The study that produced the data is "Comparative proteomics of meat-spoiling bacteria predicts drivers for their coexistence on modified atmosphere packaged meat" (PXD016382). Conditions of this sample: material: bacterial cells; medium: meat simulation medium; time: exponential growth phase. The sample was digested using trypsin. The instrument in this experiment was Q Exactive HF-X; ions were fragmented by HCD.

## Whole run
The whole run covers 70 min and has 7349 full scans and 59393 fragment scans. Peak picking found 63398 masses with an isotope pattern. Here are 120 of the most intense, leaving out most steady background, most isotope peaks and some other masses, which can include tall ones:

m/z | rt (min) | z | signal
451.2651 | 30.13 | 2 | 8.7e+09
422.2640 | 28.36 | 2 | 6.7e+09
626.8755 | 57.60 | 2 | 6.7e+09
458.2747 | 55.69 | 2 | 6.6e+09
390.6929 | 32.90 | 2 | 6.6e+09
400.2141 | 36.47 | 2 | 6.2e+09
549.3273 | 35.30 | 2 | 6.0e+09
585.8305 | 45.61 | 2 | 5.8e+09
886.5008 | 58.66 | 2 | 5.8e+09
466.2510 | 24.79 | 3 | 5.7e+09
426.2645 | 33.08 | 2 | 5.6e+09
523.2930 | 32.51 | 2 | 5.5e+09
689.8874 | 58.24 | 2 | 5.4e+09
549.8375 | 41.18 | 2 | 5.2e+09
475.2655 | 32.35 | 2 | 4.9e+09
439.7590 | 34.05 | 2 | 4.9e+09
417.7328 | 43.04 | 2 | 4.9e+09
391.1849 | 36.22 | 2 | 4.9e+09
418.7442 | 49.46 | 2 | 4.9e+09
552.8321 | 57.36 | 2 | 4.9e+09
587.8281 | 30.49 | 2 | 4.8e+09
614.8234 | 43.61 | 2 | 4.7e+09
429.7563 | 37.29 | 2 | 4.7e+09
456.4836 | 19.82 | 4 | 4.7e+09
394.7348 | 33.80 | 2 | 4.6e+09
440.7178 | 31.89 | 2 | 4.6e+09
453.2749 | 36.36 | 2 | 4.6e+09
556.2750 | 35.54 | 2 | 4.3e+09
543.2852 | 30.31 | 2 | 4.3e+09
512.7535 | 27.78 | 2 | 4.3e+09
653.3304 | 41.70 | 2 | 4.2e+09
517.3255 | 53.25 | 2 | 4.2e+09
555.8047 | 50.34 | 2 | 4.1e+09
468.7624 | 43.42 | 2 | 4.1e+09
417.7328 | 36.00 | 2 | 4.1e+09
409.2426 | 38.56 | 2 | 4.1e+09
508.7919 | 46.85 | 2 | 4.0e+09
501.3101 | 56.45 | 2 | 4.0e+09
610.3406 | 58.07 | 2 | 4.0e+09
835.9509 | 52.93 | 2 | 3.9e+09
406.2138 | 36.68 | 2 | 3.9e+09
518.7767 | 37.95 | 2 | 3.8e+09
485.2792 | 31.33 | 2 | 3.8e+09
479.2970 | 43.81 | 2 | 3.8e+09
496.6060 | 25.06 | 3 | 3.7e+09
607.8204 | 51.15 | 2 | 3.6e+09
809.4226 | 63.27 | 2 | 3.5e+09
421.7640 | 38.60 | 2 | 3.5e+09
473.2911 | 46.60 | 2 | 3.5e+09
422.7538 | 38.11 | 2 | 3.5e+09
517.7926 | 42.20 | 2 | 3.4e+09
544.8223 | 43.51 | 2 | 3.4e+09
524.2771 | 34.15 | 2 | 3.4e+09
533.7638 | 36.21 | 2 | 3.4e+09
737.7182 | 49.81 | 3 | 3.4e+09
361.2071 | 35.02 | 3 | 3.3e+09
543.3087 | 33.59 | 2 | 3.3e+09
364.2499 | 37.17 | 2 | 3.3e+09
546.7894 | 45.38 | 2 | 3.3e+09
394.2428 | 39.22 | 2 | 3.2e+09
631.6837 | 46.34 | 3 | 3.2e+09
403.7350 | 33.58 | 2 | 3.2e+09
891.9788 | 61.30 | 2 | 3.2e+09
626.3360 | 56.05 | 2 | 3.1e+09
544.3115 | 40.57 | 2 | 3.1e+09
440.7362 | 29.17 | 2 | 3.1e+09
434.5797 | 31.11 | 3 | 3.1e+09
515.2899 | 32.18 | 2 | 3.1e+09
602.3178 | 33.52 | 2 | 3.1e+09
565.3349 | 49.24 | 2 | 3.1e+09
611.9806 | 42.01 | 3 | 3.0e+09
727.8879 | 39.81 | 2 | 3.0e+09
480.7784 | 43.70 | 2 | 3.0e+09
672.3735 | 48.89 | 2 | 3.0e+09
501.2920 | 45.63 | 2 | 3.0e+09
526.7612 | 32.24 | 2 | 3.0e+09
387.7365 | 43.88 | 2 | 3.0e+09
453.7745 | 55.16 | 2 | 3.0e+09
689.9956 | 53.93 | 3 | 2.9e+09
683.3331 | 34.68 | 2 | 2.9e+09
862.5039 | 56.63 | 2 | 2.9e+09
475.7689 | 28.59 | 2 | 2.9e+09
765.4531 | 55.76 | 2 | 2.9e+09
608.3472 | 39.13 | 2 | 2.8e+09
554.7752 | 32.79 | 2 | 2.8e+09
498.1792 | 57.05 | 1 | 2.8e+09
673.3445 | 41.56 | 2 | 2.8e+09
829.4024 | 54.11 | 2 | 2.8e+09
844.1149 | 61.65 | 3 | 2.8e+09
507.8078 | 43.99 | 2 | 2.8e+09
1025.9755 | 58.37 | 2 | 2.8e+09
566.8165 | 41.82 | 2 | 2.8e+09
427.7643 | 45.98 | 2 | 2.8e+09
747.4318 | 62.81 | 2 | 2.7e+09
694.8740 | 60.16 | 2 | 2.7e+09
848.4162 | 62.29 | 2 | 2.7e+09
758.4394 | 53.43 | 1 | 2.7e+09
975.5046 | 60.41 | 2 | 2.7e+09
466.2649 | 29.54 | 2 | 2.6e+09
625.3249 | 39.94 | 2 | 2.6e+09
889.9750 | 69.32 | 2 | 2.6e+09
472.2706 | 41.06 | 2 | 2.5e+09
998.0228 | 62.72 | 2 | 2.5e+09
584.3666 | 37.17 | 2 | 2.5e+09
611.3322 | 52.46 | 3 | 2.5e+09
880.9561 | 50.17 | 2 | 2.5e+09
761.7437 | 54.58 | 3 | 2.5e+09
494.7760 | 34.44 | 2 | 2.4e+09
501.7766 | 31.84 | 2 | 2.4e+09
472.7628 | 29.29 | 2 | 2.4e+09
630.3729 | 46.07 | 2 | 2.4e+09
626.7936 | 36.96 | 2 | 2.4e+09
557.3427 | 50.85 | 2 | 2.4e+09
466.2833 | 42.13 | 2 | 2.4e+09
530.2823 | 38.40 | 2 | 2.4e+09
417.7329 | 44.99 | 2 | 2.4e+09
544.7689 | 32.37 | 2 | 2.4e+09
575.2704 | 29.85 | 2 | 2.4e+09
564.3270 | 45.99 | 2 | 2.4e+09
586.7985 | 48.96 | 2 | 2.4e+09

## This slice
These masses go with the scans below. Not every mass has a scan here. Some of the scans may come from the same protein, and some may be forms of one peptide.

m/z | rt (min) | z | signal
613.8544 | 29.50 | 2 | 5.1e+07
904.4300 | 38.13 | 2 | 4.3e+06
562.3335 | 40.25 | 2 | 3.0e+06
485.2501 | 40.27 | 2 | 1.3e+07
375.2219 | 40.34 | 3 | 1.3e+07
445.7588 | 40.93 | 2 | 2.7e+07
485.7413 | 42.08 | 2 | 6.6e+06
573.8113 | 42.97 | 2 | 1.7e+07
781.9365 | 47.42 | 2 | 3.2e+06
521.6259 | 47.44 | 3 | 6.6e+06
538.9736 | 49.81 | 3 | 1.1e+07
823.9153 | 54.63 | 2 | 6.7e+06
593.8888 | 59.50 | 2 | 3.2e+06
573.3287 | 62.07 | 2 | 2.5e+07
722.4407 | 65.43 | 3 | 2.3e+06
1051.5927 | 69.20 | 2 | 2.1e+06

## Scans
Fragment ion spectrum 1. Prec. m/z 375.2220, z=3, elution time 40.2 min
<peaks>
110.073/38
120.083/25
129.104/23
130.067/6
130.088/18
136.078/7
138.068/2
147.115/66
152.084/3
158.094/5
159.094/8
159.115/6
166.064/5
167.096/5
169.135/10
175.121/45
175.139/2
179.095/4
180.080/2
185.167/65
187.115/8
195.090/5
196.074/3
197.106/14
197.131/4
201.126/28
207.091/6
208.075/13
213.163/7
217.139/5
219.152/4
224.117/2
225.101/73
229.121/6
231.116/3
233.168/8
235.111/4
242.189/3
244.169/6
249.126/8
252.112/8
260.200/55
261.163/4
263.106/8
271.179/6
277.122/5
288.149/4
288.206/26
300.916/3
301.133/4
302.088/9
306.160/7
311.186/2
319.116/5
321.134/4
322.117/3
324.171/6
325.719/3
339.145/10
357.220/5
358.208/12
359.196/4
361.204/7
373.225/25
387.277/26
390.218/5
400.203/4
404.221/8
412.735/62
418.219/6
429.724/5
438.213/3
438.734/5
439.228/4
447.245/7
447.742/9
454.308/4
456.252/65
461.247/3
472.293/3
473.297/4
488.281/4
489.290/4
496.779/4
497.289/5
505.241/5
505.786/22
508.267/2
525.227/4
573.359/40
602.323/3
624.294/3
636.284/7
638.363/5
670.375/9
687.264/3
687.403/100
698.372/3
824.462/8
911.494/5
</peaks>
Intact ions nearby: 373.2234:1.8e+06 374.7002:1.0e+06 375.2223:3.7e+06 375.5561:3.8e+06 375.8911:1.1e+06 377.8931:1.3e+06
Peaks accounted for: 175.12 y1+ +R, 288.21 y2+ +L, 387.28 y3+ +V, 573.36 y4+ +W, 687.40 y5+ +N, 824.46 y6+ +H, 412.74 y6++, 911.49 y7+ +S, 456.25 y7++, 505.79 y8++ +V, 213.16 b2+ +LV, 158.09 y1-NH3+, 271.18 y2-NH3+, 670.38 y5-NH3+, 404.22 y6-NH3++, 447.25 y7-H2O++, 447.74 y7-NH3++, 496.78 y8-H2O++, 185.17 a2+, 197.11 int SH-CO, 207.09 int SH-H2O, 224.12 int HN-CO, 225.10 int SH, 252.11 int HN, 301.13 int NW, 306.16 int VSH-H2O, 321.13 int SHN-H2O, 324.17 int VSH, 339.15 int SHN, 400.20 int NWV, 438.21 int VSHN, 525.23 int SHNW, 110.07 Imm-H, 159.09 Imm-W
Call: LVSHNWVLR
Probability: 0.99

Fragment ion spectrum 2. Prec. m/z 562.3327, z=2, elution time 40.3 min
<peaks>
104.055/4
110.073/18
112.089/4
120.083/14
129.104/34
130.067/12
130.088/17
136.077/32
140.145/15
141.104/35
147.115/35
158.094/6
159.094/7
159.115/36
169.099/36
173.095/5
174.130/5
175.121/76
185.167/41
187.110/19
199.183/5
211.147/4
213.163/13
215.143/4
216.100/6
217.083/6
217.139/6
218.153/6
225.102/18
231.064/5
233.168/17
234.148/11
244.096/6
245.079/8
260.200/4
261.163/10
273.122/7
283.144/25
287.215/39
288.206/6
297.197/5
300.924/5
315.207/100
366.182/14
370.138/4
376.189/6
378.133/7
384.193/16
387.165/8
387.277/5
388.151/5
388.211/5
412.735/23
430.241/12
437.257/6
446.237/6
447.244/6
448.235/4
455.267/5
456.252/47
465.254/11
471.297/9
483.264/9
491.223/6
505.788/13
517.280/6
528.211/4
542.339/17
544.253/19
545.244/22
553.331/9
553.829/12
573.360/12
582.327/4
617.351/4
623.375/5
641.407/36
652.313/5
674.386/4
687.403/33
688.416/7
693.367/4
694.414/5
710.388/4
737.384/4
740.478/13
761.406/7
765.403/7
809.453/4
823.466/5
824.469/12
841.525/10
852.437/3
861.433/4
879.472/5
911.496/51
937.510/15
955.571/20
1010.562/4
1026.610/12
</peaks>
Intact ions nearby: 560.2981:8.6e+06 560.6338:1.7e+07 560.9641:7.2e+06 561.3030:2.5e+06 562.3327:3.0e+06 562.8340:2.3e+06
The same neutral mass as scan 1, at another charge and at about the same time. Shared peaks include scan 1's y3+, y4+, y5+, y6+, y6++, y7+, y7++ and y8++.
Peaks accounted for: 175.12 y1+ +R, 288.21 y2+ +L, 387.28 y3+ +V, 573.36 y4+ +W, 687.40 y5+ +N, 824.47 y6+ +H, 412.74 y6++, 911.50 y7+ +S, 456.25 y7++, 1010.56 y8+ +V, 505.79 y8++, 213.16 b2+ +LV, 437.26 b4+ +SH, 737.38 b6+ +NW, 158.09 y1-NH3+, 447.24 y7-H2O++, 185.17 a2+, 110.07 Imm-H, 112.09 Imm-R-NH3, 159.09 Imm-W
Call: LVSHNWVLR
Probability: 0.90

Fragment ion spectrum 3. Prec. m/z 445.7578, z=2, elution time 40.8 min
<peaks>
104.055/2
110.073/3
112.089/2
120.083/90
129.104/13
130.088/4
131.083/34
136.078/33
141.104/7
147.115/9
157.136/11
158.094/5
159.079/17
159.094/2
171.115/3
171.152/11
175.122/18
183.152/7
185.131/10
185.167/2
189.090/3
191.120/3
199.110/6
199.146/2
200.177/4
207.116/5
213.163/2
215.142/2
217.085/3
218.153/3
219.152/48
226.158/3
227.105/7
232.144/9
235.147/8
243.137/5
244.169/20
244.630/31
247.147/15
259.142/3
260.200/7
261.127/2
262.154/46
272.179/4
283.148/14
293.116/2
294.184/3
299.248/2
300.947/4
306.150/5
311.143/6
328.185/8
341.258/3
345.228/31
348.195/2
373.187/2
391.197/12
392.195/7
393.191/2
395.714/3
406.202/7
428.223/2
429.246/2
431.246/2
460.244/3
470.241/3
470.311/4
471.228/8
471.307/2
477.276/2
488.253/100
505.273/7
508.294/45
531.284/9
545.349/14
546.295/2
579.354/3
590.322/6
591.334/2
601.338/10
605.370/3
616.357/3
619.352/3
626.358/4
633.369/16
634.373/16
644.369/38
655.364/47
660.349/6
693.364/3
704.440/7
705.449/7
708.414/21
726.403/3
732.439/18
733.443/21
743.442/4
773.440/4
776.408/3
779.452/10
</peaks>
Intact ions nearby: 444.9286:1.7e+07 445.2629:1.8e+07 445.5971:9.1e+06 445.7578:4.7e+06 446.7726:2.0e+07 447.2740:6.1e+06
Peaks accounted for: 147.12 y1+ +K, 244.17 y2+ +P, 460.24 y4+ +DT, 531.28 y5+ +A, 644.37 y6+ +L, 743.44 y7+ +V, 247.15 b2+ +FV, 546.30 b5+ +LAD, 129.10 y1-H2O+, 130.09 y1-NH3+, 226.16 y2-H2O+, 626.36 y6-H2O+, 219.15 a2+, 120.08 Imm-F
Call: FVLADTPK
Probability: 0.99
Likely interfering peptide: KVIEYVIPESR (3+), giving 175.12 y1+, 262.15 y2+, 341.26 b3+, 391.20 y3+, 488.25 y4+, 601.34 y5+, 633.37 b5+, 732.44 b6+

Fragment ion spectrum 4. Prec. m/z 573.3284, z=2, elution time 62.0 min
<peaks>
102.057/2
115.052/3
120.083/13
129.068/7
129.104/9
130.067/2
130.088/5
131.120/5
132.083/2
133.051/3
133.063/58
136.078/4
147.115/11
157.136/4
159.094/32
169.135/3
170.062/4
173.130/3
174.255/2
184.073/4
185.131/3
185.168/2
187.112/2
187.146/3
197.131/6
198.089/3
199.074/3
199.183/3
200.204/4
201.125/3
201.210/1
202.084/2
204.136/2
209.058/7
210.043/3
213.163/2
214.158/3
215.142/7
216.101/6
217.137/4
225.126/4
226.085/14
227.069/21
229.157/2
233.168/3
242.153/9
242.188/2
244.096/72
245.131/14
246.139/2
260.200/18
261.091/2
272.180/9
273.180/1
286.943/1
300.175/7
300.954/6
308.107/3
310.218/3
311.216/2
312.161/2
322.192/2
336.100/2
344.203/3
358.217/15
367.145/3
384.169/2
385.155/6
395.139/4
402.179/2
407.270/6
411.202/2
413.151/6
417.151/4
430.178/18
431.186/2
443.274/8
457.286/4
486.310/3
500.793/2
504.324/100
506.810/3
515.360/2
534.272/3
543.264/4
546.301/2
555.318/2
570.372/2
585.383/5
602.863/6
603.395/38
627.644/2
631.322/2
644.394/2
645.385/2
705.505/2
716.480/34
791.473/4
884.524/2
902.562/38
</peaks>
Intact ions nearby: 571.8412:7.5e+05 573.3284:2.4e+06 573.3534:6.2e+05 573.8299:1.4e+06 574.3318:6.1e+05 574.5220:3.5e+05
Peaks accounted for: 147.12 y1+ +K, 260.20 y2+ +L, 407.27 y3+ +F, 504.32 y4+ +P, 603.40 y5+ +V, 716.48 y6+ +I, 902.56 y7+ +W, 244.10 b2+ +DQ, 430.18 b3+ +W, 543.26 b4+ +I, 129.10 y1-H2O+, 130.09 y1-NH3+, 242.19 y2-H2O+, 486.31 y4-H2O+, 443.27 y7-NH3++, 226.09 b2-H2O+, 227.07 b2-NH3+, 413.15 b3-NH3+, 216.10 a2+, 402.18 a3+, 169.14 int VP-CO, 185.17 int IV-CO, 197.13 int VP, 213.16 int IV, 217.14 int PF-CO, 245.13 int PF, 272.18 int WI-CO, 300.18 int WI, 310.22 int IVP, 344.20 int VPF, 358.22 int PFL, 457.29 int IVPF, 120.08 Imm-F, 159.09 Imm-W
Call: DQWIVPFLK
Probability: 0.99

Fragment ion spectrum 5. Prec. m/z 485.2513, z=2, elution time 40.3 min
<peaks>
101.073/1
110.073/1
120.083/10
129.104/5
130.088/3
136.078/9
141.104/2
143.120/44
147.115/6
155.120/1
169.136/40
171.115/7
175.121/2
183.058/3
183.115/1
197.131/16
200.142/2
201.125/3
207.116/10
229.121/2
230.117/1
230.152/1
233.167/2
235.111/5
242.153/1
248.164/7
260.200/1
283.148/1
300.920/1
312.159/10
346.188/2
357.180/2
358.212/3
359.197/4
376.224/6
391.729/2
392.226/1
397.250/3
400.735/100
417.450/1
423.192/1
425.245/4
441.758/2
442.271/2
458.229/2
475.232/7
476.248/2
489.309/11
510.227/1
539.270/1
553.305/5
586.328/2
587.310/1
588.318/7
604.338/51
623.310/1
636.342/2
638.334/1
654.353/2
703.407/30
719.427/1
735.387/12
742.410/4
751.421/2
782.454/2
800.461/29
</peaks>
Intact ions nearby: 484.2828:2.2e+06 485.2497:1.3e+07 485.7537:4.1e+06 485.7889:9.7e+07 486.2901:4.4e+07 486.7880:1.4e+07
Peaks accounted for: 175.12 y1+ +R, 346.19 y3+ +NG, 475.23 y4+ +E, 588.32 y5+ +L, 735.39 y6+ +F, 235.11 b2+ +AY, 207.12 a2+, 476.25 precursor-H2O++, 120.08 Imm-F, 136.08 Imm-Y
Call: AYFLENGR
Probability: 0.90
Likely interfering peptide: GIPVDIQTK (2+), giving 147.12 y1+, 171.12 b2+, 248.16 y2+, 376.22 y3+, 489.31 y4+, 604.34 y5+, 703.41 y6+, 800.46 y7+

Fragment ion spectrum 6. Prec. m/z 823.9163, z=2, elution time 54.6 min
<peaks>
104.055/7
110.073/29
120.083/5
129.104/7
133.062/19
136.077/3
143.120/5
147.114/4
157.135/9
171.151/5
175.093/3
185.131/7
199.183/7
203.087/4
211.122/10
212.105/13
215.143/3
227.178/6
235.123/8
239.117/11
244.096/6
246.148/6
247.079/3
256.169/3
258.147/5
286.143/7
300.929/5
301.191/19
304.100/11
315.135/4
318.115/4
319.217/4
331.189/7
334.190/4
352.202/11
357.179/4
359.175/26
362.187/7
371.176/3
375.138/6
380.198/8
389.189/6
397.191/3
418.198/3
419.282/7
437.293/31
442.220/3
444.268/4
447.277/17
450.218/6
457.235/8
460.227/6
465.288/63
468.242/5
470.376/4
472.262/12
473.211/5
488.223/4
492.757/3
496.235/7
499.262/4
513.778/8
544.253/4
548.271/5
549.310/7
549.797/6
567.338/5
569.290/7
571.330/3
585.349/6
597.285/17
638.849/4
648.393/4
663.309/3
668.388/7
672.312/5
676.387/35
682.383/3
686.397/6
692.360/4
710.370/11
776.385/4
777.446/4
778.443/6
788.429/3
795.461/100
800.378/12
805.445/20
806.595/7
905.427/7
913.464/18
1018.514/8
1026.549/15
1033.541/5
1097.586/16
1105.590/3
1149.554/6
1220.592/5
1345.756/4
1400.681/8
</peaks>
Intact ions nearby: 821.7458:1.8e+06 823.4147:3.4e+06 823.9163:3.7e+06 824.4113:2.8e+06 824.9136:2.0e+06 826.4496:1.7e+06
Peaks accounted for: 133.06 y1+ +N, 246.15 y2+ +I, 418.20 y4+ +DG, 397.19 b4+, 544.25 b5+ +F, 672.31 b6+ +Q, 800.38 b7+ +Q, 913.46 b8+ +L, 457.24 b8++, 1026.55 b9+ +L, 513.78 b9++, 1097.59 b10+ +A, 1400.68 b13+ +MDG, 286.14 y3-NH3+, 104.06 Imm-M, 110.07 Imm-H, 120.08 Imm-F
Call: TSAHFQQLLAMDGIN selected as M+1
Probability: 0.99

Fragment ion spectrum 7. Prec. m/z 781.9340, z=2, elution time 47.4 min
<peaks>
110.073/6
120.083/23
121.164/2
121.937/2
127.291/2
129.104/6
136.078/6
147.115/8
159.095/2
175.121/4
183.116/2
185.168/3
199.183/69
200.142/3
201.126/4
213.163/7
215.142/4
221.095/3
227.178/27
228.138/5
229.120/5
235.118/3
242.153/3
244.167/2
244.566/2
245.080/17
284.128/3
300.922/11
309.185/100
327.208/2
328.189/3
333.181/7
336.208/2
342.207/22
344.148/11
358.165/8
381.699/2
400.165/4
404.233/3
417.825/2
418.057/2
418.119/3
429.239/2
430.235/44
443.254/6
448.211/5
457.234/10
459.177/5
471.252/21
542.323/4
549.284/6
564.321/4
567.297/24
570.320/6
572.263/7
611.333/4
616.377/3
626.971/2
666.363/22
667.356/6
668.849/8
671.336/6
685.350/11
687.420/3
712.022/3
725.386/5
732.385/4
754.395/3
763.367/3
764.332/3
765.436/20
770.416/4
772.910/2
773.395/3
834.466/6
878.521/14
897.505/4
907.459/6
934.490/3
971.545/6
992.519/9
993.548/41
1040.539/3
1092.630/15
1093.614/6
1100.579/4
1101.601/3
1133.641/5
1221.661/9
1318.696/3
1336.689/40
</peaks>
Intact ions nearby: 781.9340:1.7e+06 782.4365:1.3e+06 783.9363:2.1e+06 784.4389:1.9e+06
Peaks accounted for: 147.12 y1+ +K, 333.18 y3+ +GE, 430.24 y4+ +P, 567.30 y5+ +H, 666.36 y6+ +V, 765.44 y7+ +V, 878.52 y8+ +L, 993.55 y9+ +D, 1221.66 y11+ +EV, 611.33 y11++, 1336.69 y12+ +D, 668.85 y12++, 725.39 y13++ +I, 227.18 b2+ +II, 342.21 b3+ +D, 471.25 b4+ +E, 570.32 b5+ +V, 685.35 b6+ +D, 897.51 b8+ +LV, 1133.64 b10+ +VH, 129.10 y1-H2O+, 549.28 y5-H2O+, 199.18 a2+, 443.25 a4+, 542.32 a5+, 185.17 int LV-CO, 201.13 int ID-CO, 213.16 int LV, 229.12 int ID, 245.08 int DE, 284.13 int PGE, 328.19 int VDL, 336.21 int VVH, 344.15 int DEV, 358.17 int IDE, 457.23 int IDEV, 459.18 int DEVD, 110.07 Imm-H
Call: IIDEVDLVVHPGEK
Probability: 0.99

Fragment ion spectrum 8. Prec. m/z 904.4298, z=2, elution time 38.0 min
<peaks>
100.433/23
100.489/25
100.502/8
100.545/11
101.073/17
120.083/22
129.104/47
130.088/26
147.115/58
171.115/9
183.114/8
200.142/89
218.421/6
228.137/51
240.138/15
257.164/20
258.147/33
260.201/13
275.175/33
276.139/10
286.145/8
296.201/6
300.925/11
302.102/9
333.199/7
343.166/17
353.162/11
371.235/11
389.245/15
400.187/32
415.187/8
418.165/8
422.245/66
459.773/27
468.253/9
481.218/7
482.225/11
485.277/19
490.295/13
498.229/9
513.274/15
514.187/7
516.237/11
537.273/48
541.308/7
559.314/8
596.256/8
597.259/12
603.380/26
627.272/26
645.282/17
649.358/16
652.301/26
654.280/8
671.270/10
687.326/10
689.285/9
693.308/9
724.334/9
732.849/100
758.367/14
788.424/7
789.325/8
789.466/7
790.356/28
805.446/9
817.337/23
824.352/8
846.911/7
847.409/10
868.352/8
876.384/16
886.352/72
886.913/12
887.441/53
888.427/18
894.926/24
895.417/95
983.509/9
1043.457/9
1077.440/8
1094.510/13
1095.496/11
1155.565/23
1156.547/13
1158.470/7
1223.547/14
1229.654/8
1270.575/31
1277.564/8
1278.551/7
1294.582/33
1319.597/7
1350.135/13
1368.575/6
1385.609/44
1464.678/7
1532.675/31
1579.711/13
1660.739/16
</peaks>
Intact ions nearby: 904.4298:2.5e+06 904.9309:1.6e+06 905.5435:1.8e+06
Peaks accounted for: no ion series assigned
Call: no reliable match

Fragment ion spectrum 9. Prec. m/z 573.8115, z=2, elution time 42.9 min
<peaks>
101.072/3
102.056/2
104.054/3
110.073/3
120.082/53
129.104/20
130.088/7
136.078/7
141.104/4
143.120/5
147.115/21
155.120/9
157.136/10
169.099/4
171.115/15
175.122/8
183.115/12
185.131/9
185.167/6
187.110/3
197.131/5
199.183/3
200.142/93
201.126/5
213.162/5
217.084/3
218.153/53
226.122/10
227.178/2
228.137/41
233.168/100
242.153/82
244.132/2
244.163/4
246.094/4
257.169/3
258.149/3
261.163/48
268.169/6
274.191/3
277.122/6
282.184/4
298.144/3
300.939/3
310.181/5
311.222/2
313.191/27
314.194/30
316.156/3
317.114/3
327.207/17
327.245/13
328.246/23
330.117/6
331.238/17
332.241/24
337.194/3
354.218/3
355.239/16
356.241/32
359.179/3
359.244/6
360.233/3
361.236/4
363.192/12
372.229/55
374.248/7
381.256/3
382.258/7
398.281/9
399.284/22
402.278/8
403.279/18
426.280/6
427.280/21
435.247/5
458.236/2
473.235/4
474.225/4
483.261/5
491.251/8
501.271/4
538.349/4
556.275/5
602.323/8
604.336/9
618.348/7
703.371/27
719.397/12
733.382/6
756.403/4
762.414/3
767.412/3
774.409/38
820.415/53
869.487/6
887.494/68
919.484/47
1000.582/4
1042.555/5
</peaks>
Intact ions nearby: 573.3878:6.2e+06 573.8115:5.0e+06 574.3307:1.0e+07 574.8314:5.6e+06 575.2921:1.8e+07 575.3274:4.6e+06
Peaks accounted for: 147.12 y1+ +K, 363.19 y3+ +SE, 491.25 y4+ +Q, 604.34 y5+ +L, 733.38 y6+ +E, 820.42 y7+ +S, 919.48 y8+ +V, 228.14 b2+ +NL, 327.21 b3+ +V, 129.10 y1-H2O+, 130.09 y1-NH3+, 258.15 y2-H2O+, 474.23 y4-NH3+, 310.18 b3-NH3+, 200.14 a2+, 298.14 int VSE-H2O, 316.16 int VSE, 101.07 Imm-Q, 102.06 Imm-E
Call: NLVSELQSEK
Probability: 0.50
Not ruled out: NLVSEIQSEK 0.50
Leucine and isoleucine cannot be told apart here.
Likely interfering peptide: FILATTEPQK (2+), giving 261.16 b2+, 372.23 y3+, 374.25 b3+, 501.27 y4+, 602.32 y5+, 703.37 y6+, 774.41 y7+, 887.49 y8+, 1000.58 y9+

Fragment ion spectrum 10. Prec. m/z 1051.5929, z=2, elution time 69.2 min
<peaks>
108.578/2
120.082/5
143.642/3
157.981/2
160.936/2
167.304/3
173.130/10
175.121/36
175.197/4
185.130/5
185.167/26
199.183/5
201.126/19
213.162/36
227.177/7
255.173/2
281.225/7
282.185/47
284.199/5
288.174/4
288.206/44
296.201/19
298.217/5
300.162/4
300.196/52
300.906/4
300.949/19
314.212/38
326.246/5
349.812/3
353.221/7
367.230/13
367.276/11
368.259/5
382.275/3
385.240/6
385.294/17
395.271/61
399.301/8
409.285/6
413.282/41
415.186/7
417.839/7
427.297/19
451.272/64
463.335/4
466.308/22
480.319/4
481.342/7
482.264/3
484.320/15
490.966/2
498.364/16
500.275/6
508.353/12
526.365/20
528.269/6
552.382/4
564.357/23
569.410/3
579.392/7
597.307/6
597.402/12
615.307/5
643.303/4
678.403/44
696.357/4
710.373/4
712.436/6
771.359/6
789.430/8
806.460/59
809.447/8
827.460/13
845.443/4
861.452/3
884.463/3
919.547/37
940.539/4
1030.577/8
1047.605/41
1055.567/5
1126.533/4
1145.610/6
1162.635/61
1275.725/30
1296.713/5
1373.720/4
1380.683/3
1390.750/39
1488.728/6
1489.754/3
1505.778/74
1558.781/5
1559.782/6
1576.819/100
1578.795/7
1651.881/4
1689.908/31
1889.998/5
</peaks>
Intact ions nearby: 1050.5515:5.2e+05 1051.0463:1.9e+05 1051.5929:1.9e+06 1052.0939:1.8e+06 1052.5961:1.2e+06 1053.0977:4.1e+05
Peaks accounted for: 175.12 y1+ +R, 288.21 y2+ +L, 451.27 y3+ +Y, 564.36 y4+ +L, 678.40 y5+ +N, 806.46 y6+ +Q, 919.55 y7+ +L, 1047.61 y8+ +Q, 1162.64 y9+ +D, 1275.73 y10+ +L, 1390.75 y11+ +D, 1505.78 y12+ +D, 1576.82 y13+ +A, 1689.91 y14+ +L, 845.44 y14++, 1890.00 y16+ +SL, 213.16 b2+ +VL, 300.20 b3+ +S, 413.28 b4+ +L, 526.37 b5+ +L, 597.40 b6+ +A, 712.44 b7+ +D, 827.46 b8+ +D, 940.54 b9+ +L, 1055.57 b10+ +D, 1296.71 b12+ +QL, 789.43 y6-NH3+, 1030.58 y8-NH3+, 1145.61 y9-NH3+, 1373.72 y11-NH3+, 1559.78 y13-NH3+, 282.19 b3-H2O+, 395.27 b4-H2O+, 508.35 b5-H2O+, 579.39 b6-H2O+, 809.45 b8-H2O+, 185.17 a2+, 569.41 a6+, 173.13 int LS-CO, 185.13 int LA, 199.18 int LL-CO, 201.13 int LS, 227.18 int LL, 296.20 int LSL-H2O, 298.22 int LLA, 314.21 int LSL, 415.19 int LADD, 427.30 int LSLL
Call: VLSLLADDLDQLQNLYLR
Probability: 0.99

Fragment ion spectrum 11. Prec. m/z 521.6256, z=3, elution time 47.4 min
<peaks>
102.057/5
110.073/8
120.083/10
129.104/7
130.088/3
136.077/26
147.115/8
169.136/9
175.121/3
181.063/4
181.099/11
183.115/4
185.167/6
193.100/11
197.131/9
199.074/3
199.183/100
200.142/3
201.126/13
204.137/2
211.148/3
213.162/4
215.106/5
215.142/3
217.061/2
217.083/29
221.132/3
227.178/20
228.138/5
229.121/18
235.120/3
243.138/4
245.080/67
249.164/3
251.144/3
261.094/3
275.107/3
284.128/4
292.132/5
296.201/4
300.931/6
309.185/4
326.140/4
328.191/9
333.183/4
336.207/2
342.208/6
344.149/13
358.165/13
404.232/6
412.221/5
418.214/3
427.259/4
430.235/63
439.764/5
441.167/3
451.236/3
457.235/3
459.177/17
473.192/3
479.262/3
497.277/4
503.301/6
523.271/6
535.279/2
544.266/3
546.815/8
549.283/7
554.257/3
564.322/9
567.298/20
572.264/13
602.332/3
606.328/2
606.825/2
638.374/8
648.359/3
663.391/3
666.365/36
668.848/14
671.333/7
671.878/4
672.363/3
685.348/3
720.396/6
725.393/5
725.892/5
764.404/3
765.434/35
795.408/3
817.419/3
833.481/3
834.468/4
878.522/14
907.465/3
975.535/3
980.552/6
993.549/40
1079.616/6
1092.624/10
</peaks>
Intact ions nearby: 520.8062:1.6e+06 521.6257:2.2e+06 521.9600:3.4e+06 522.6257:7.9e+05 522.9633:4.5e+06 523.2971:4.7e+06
The same neutral mass as scan 7, at another charge and at about the same time. Shared peaks include scan 7's y4+, y5+, y6+, y7+, y8+, y9+, y12++ and y13++.
Peaks accounted for: 147.12 y1+ +K, 333.18 y3+ +GE, 430.24 y4+ +P, 567.30 y5+ +H, 666.37 y6+ +V, 765.43 y7+ +V, 878.52 y8+ +L, 439.76 y8++, 993.55 y9+ +D, 497.28 y9++, 1092.62 y10+ +V, 546.82 y10++, 668.85 y12++ +DE, 725.39 y13++ +I, 227.18 b2+ +II, 342.21 b3+ +D, 685.35 b6+ +EVD, 129.10 y1-H2O+, 130.09 y1-NH3+, 412.22 y4-H2O+, 549.28 y5-H2O+, 648.36 y6-H2O+, 975.54 y9-H2O+, 602.33 y11-H2O++, 199.18 a2+, 185.17 int LV-CO, 201.13 int ID-CO, 213.16 int LV, 215.11 int VD, 217.08 int DE-CO, 229.12 int ID, 235.12 int HP, 245.08 int DE, 284.13 int PGE, 326.14 int DEV-H2O, 328.19 int VDL, 336.21 int VVH, 344.15 int DEV, 358.17 int IDE, 427.26 int VDLV, 457.24 int IDEV, 459.18 int DEVD, 102.06 Imm-E, 110.07 Imm-H, 725.89 y13++ isotope
Call: IIDEVDLVVHPGEK
Probability: 0.99

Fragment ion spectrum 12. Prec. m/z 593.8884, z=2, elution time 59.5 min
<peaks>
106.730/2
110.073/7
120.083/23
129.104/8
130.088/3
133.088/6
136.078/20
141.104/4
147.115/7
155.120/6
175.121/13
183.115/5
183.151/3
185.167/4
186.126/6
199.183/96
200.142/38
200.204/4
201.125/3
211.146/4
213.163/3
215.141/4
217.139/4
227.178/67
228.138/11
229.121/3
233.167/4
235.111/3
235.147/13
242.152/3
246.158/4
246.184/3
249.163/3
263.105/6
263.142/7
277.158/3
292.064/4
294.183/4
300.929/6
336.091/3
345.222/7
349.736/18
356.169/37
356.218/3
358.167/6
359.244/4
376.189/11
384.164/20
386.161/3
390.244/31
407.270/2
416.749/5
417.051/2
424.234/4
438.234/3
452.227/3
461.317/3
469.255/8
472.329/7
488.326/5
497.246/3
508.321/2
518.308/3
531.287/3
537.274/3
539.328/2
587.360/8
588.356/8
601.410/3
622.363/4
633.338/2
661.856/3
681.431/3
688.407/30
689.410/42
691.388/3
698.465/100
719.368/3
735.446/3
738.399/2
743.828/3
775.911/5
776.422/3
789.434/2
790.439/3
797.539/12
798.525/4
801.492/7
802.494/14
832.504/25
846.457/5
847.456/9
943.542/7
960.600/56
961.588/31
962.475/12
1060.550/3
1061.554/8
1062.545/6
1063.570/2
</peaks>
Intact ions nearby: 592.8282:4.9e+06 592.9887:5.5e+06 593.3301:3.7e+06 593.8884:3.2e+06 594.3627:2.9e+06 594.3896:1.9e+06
Peaks accounted for: 175.12 y1+ +R, 488.33 y4+ +VLT, 601.41 y5+ +I, 698.47 y6+ +P, 349.74 y6++, 797.54 y7+ +V, 960.60 y8+ +Y, 227.18 b2+ +LI, 390.24 b3+ +Y, 798.53 b7+, 199.18 a2+, 183.15 int PI-CO, 185.17 int IV-CO, 211.15 int PI, 213.16 int IV, 215.14 int LT, 235.15 int YV-CO, 249.16 int IY-CO, 263.14 int YV, 277.16 int IY, 136.08 Imm-Y
Call: LIYVPIVLTR
Probability: 0.99

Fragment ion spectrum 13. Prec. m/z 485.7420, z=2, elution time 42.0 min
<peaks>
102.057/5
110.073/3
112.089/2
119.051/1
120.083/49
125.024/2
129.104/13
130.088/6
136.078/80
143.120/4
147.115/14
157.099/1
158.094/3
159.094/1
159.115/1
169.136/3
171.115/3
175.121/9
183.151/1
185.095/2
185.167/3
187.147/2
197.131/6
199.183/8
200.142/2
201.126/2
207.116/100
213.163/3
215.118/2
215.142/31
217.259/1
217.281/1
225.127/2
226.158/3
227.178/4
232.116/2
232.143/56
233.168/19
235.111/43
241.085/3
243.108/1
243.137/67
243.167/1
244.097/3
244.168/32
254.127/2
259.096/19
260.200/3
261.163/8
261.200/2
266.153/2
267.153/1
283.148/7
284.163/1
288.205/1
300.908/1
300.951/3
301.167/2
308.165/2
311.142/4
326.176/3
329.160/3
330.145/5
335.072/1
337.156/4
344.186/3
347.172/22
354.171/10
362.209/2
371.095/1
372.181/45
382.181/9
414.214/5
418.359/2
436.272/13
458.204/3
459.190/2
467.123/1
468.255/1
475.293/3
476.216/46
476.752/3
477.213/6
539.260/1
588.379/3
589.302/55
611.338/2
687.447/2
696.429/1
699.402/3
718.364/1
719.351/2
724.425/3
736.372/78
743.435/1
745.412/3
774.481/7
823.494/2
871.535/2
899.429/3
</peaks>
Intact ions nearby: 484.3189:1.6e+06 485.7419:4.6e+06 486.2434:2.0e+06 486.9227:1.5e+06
Relative to scan 5, this peptide measures about 0.98 Da heavier. Shared peaks include that scan's b2+ and y1+. Moved by the same mass: scan 5's y3+ to 347.17, y4+ to 476.22, y5+ to 589.30, y6+ to 736.37.
Peaks accounted for: 175.12 y1+ +R, 232.14 y2+ +G, 347.17 y3+ +N(deam), 476.22 y4+ +E, 589.30 y5+ +L, 736.37 y6+ +F, 899.43 y7+ +Y, 235.11 b2+ +AY, 382.18 b3+ +F, 158.09 y1-NH3+, 215.12 y2-NH3+, 329.16 y3-H2O+, 330.15 y3-NH3+, 458.20 y4-H2O+, 459.19 y4-NH3+, 718.36 y6-H2O+, 719.35 y6-NH3+, 207.12 a2+, 215.14 int LE-CO, 225.13 int LE-H2O, 233.17 int FL-CO, 243.14 int LE, 261.16 int FL, 283.15 int YF-CO, 311.14 int YF, 102.06 Imm-E, 112.09 Imm-R-NH3, 120.08 Imm-F, 136.08 Imm-Y
Call: AYFLEN(deam)GR
Probability: 0.99

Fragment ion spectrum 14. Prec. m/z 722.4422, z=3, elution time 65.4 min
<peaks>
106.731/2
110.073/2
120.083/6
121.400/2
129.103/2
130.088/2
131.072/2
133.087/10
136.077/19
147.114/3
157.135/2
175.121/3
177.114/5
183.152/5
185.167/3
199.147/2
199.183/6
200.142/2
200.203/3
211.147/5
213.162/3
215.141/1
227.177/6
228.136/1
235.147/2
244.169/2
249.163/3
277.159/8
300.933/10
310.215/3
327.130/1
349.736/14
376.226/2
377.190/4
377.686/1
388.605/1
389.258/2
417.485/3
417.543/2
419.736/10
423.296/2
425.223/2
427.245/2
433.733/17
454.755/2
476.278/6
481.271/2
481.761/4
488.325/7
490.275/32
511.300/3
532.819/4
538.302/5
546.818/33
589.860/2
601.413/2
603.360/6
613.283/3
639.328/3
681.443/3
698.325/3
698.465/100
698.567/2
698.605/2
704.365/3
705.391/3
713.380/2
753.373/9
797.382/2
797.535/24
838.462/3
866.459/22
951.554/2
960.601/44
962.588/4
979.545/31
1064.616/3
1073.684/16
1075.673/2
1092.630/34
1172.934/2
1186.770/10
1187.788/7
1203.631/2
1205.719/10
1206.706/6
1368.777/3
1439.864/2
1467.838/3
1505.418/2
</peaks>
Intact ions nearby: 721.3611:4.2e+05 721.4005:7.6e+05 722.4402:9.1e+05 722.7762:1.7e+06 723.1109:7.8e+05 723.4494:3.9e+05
Relative to scan 12, the neutral mass is about 978.54 Da heavier. Recurring here: scan 12's y1+, y4+, y5+, y6+, y6++, y7+ and y8+. Shifted by that mass: scan 12's b2+ to 1205.72 (b11+ here), b3+ to 1368.78 (b12+ here).
Peaks accounted for: 175.12 y1+ +R, 389.26 y3+ +LT, 488.33 y4+ +V, 601.41 y5+ +I, 698.47 y6+ +P, 349.74 y6++, 797.54 y7+ +V, 960.60 y8+ +Y, 1073.68 y9+ +I, 1186.77 y10+ +L, 427.25 b4+, 639.33 b6+ +PD, 753.37 b7+ +N, 377.19 b7++, 866.46 b8+ +I, 433.73 b8++, 979.55 b9+ +L, 490.28 b9++, 1092.63 b10+ +L, 546.82 b10++, 1205.72 b11+ +I, 603.36 b11++, 1368.78 b12+ +Y, 1467.84 b13+ +V, 681.44 y6-NH3+, 425.22 b8-NH3++, 481.27 b9-H2O++, 481.76 b9-NH3++, 538.30 b10-NH3++, 838.46 a8+, 951.55 a9+, 1439.86 a13+, 183.15 int PI-CO, 185.17 int IV-CO, 199.18 int IL-CO, 200.14 int NI-CO, 211.15 int PI, 213.16 int IV, 215.14 int LT, 227.18 int IL, 228.14 int NI, 249.16 int IY-CO, 277.16 int IY, 310.22 int VPI, 376.23 int IYV, 136.08 Imm-Y
Call: AAQRPDNILLIYVPIVLTR
Probability: 0.99

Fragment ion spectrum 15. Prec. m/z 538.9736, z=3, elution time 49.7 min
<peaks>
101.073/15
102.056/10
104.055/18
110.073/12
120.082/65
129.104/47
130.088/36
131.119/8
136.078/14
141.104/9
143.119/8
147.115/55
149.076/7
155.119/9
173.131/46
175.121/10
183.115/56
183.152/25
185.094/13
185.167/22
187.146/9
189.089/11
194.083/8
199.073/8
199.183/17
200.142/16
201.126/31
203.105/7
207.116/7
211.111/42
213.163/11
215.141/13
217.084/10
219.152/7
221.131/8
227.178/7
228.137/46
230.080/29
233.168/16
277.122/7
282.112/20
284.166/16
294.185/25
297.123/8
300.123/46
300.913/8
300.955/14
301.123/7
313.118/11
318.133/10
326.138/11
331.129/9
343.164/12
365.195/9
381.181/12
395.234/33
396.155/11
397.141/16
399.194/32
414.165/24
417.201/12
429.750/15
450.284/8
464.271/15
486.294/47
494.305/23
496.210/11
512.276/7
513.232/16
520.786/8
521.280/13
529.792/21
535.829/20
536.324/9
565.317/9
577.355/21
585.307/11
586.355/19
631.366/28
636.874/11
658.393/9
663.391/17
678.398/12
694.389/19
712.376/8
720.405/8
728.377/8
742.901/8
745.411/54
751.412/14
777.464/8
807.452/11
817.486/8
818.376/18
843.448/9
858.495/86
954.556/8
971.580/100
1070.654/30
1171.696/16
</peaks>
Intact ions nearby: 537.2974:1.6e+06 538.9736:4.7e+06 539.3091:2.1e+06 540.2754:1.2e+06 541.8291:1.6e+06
Peaks accounted for: 147.12 y1+ +K, 294.19 y2+ +F, 395.23 y3+ +T, 494.31 y4+ +V, 631.37 y5+ +H, 745.41 y6+ +N, 858.50 y7+ +L, 429.75 y7++, 971.58 y8+ +I, 486.29 y8++, 1070.65 y9+ +V, 535.83 y9++, 1171.70 y10+ +T, 586.36 y10++, 636.87 y11++ +T, 694.39 y12++ +D, 751.41 y13++ +N, 228.14 b2+ +LN, 343.16 b3+ +D, 129.10 y1-H2O+, 130.09 y1-NH3+, 728.38 y6-NH3+, 954.56 y8-NH3+, 577.36 y10-H2O++, 742.90 y13-NH3++, 211.11 b2-NH3+, 326.14 b3-NH3+, 200.14 a2+, 173.13 int TV-CO, 183.12 int TV-H2O, 185.09 int TT-H2O, 185.17 int VI-CO, 189.09 int DT-CO, 199.07 int DT-H2O, 199.18 int IL-CO, 201.13 int TV, 203.11 int TT, 213.16 int VI, 217.08 int DT, 227.18 int IL, 230.08 int ND, 300.12 int DTT-H2O, 313.12 int NDT-H2O, 318.13 int DTT, 331.13 int NDT, 365.20 int LNH, 417.20 int DTTV, 464.27 int LNHV, 110.07 Imm-H, 120.08 Imm-F
Call: LNDTTVILNHVTFK
Probability: 0.99

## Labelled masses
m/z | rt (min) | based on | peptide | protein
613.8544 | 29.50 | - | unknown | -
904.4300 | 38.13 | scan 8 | unknown | -
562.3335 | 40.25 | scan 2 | LVSHNWVLR | Transport ATP-binding protein CydC (A0ABM9V2T8)
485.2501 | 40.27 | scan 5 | AYFLENGR | Transport ATP-binding protein CydC (A0ABM9V2T8)
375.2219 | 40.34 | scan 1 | LVSHNWVLR | Transport ATP-binding protein CydC (A0ABM9V2T8)
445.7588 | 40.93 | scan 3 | FVLADTPK | Transport ATP-binding protein CydC (A0ABM9V2T8)
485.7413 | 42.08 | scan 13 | AYFLEN(deam)GR | Transport ATP-binding protein CydC (A0ABM9V2T8)
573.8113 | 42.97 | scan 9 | NLVSELQSEK (I or L uncertain) | RepB-like protein (A0A7Z8CW98)
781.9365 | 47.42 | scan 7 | IIDEVDLVVHPGEK | Transport ATP-binding protein CydC (A0ABM9V2T8)
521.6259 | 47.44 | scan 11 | IIDEVDLVVHPGEK | Transport ATP-binding protein CydC (A0ABM9V2T8)
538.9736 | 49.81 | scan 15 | LNDTTVILNHVTFK | Transport ATP-binding protein CydC (A0ABM9V2T8)
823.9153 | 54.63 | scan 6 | TSAHFQQLLAMDGIN selected as M+1 | Transport ATP-binding protein CydC (A0ABM9V2T8)
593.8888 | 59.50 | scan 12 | LIYVPIVLTR | Transport ATP-binding protein CydC (A0ABM9V2T8)
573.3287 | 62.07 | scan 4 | DQWIVPFLK | Transport ATP-binding protein CydC (A0ABM9V2T8)
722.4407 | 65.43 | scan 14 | AAQRPDNILLIYVPIVLTR | Transport ATP-binding protein CydC (A0ABM9V2T8)
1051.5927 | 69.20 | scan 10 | VLSLLADDLDQLQNLYLR | Transport ATP-binding protein CydC (A0ABM9V2T8)

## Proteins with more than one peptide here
- Scans 1, 2, 3, 4, 5, 6, 7, 10, 11, 12, 13, 14 and 15: 10 peptides of Transport ATP-binding protein CydC (C122C_1952, A0ABM9V2T8). These scans cover residues 11-19, 53-71, 86-94, 123-140, 334-347, 353-366, 541-556 and 561-575 of its 575 residues.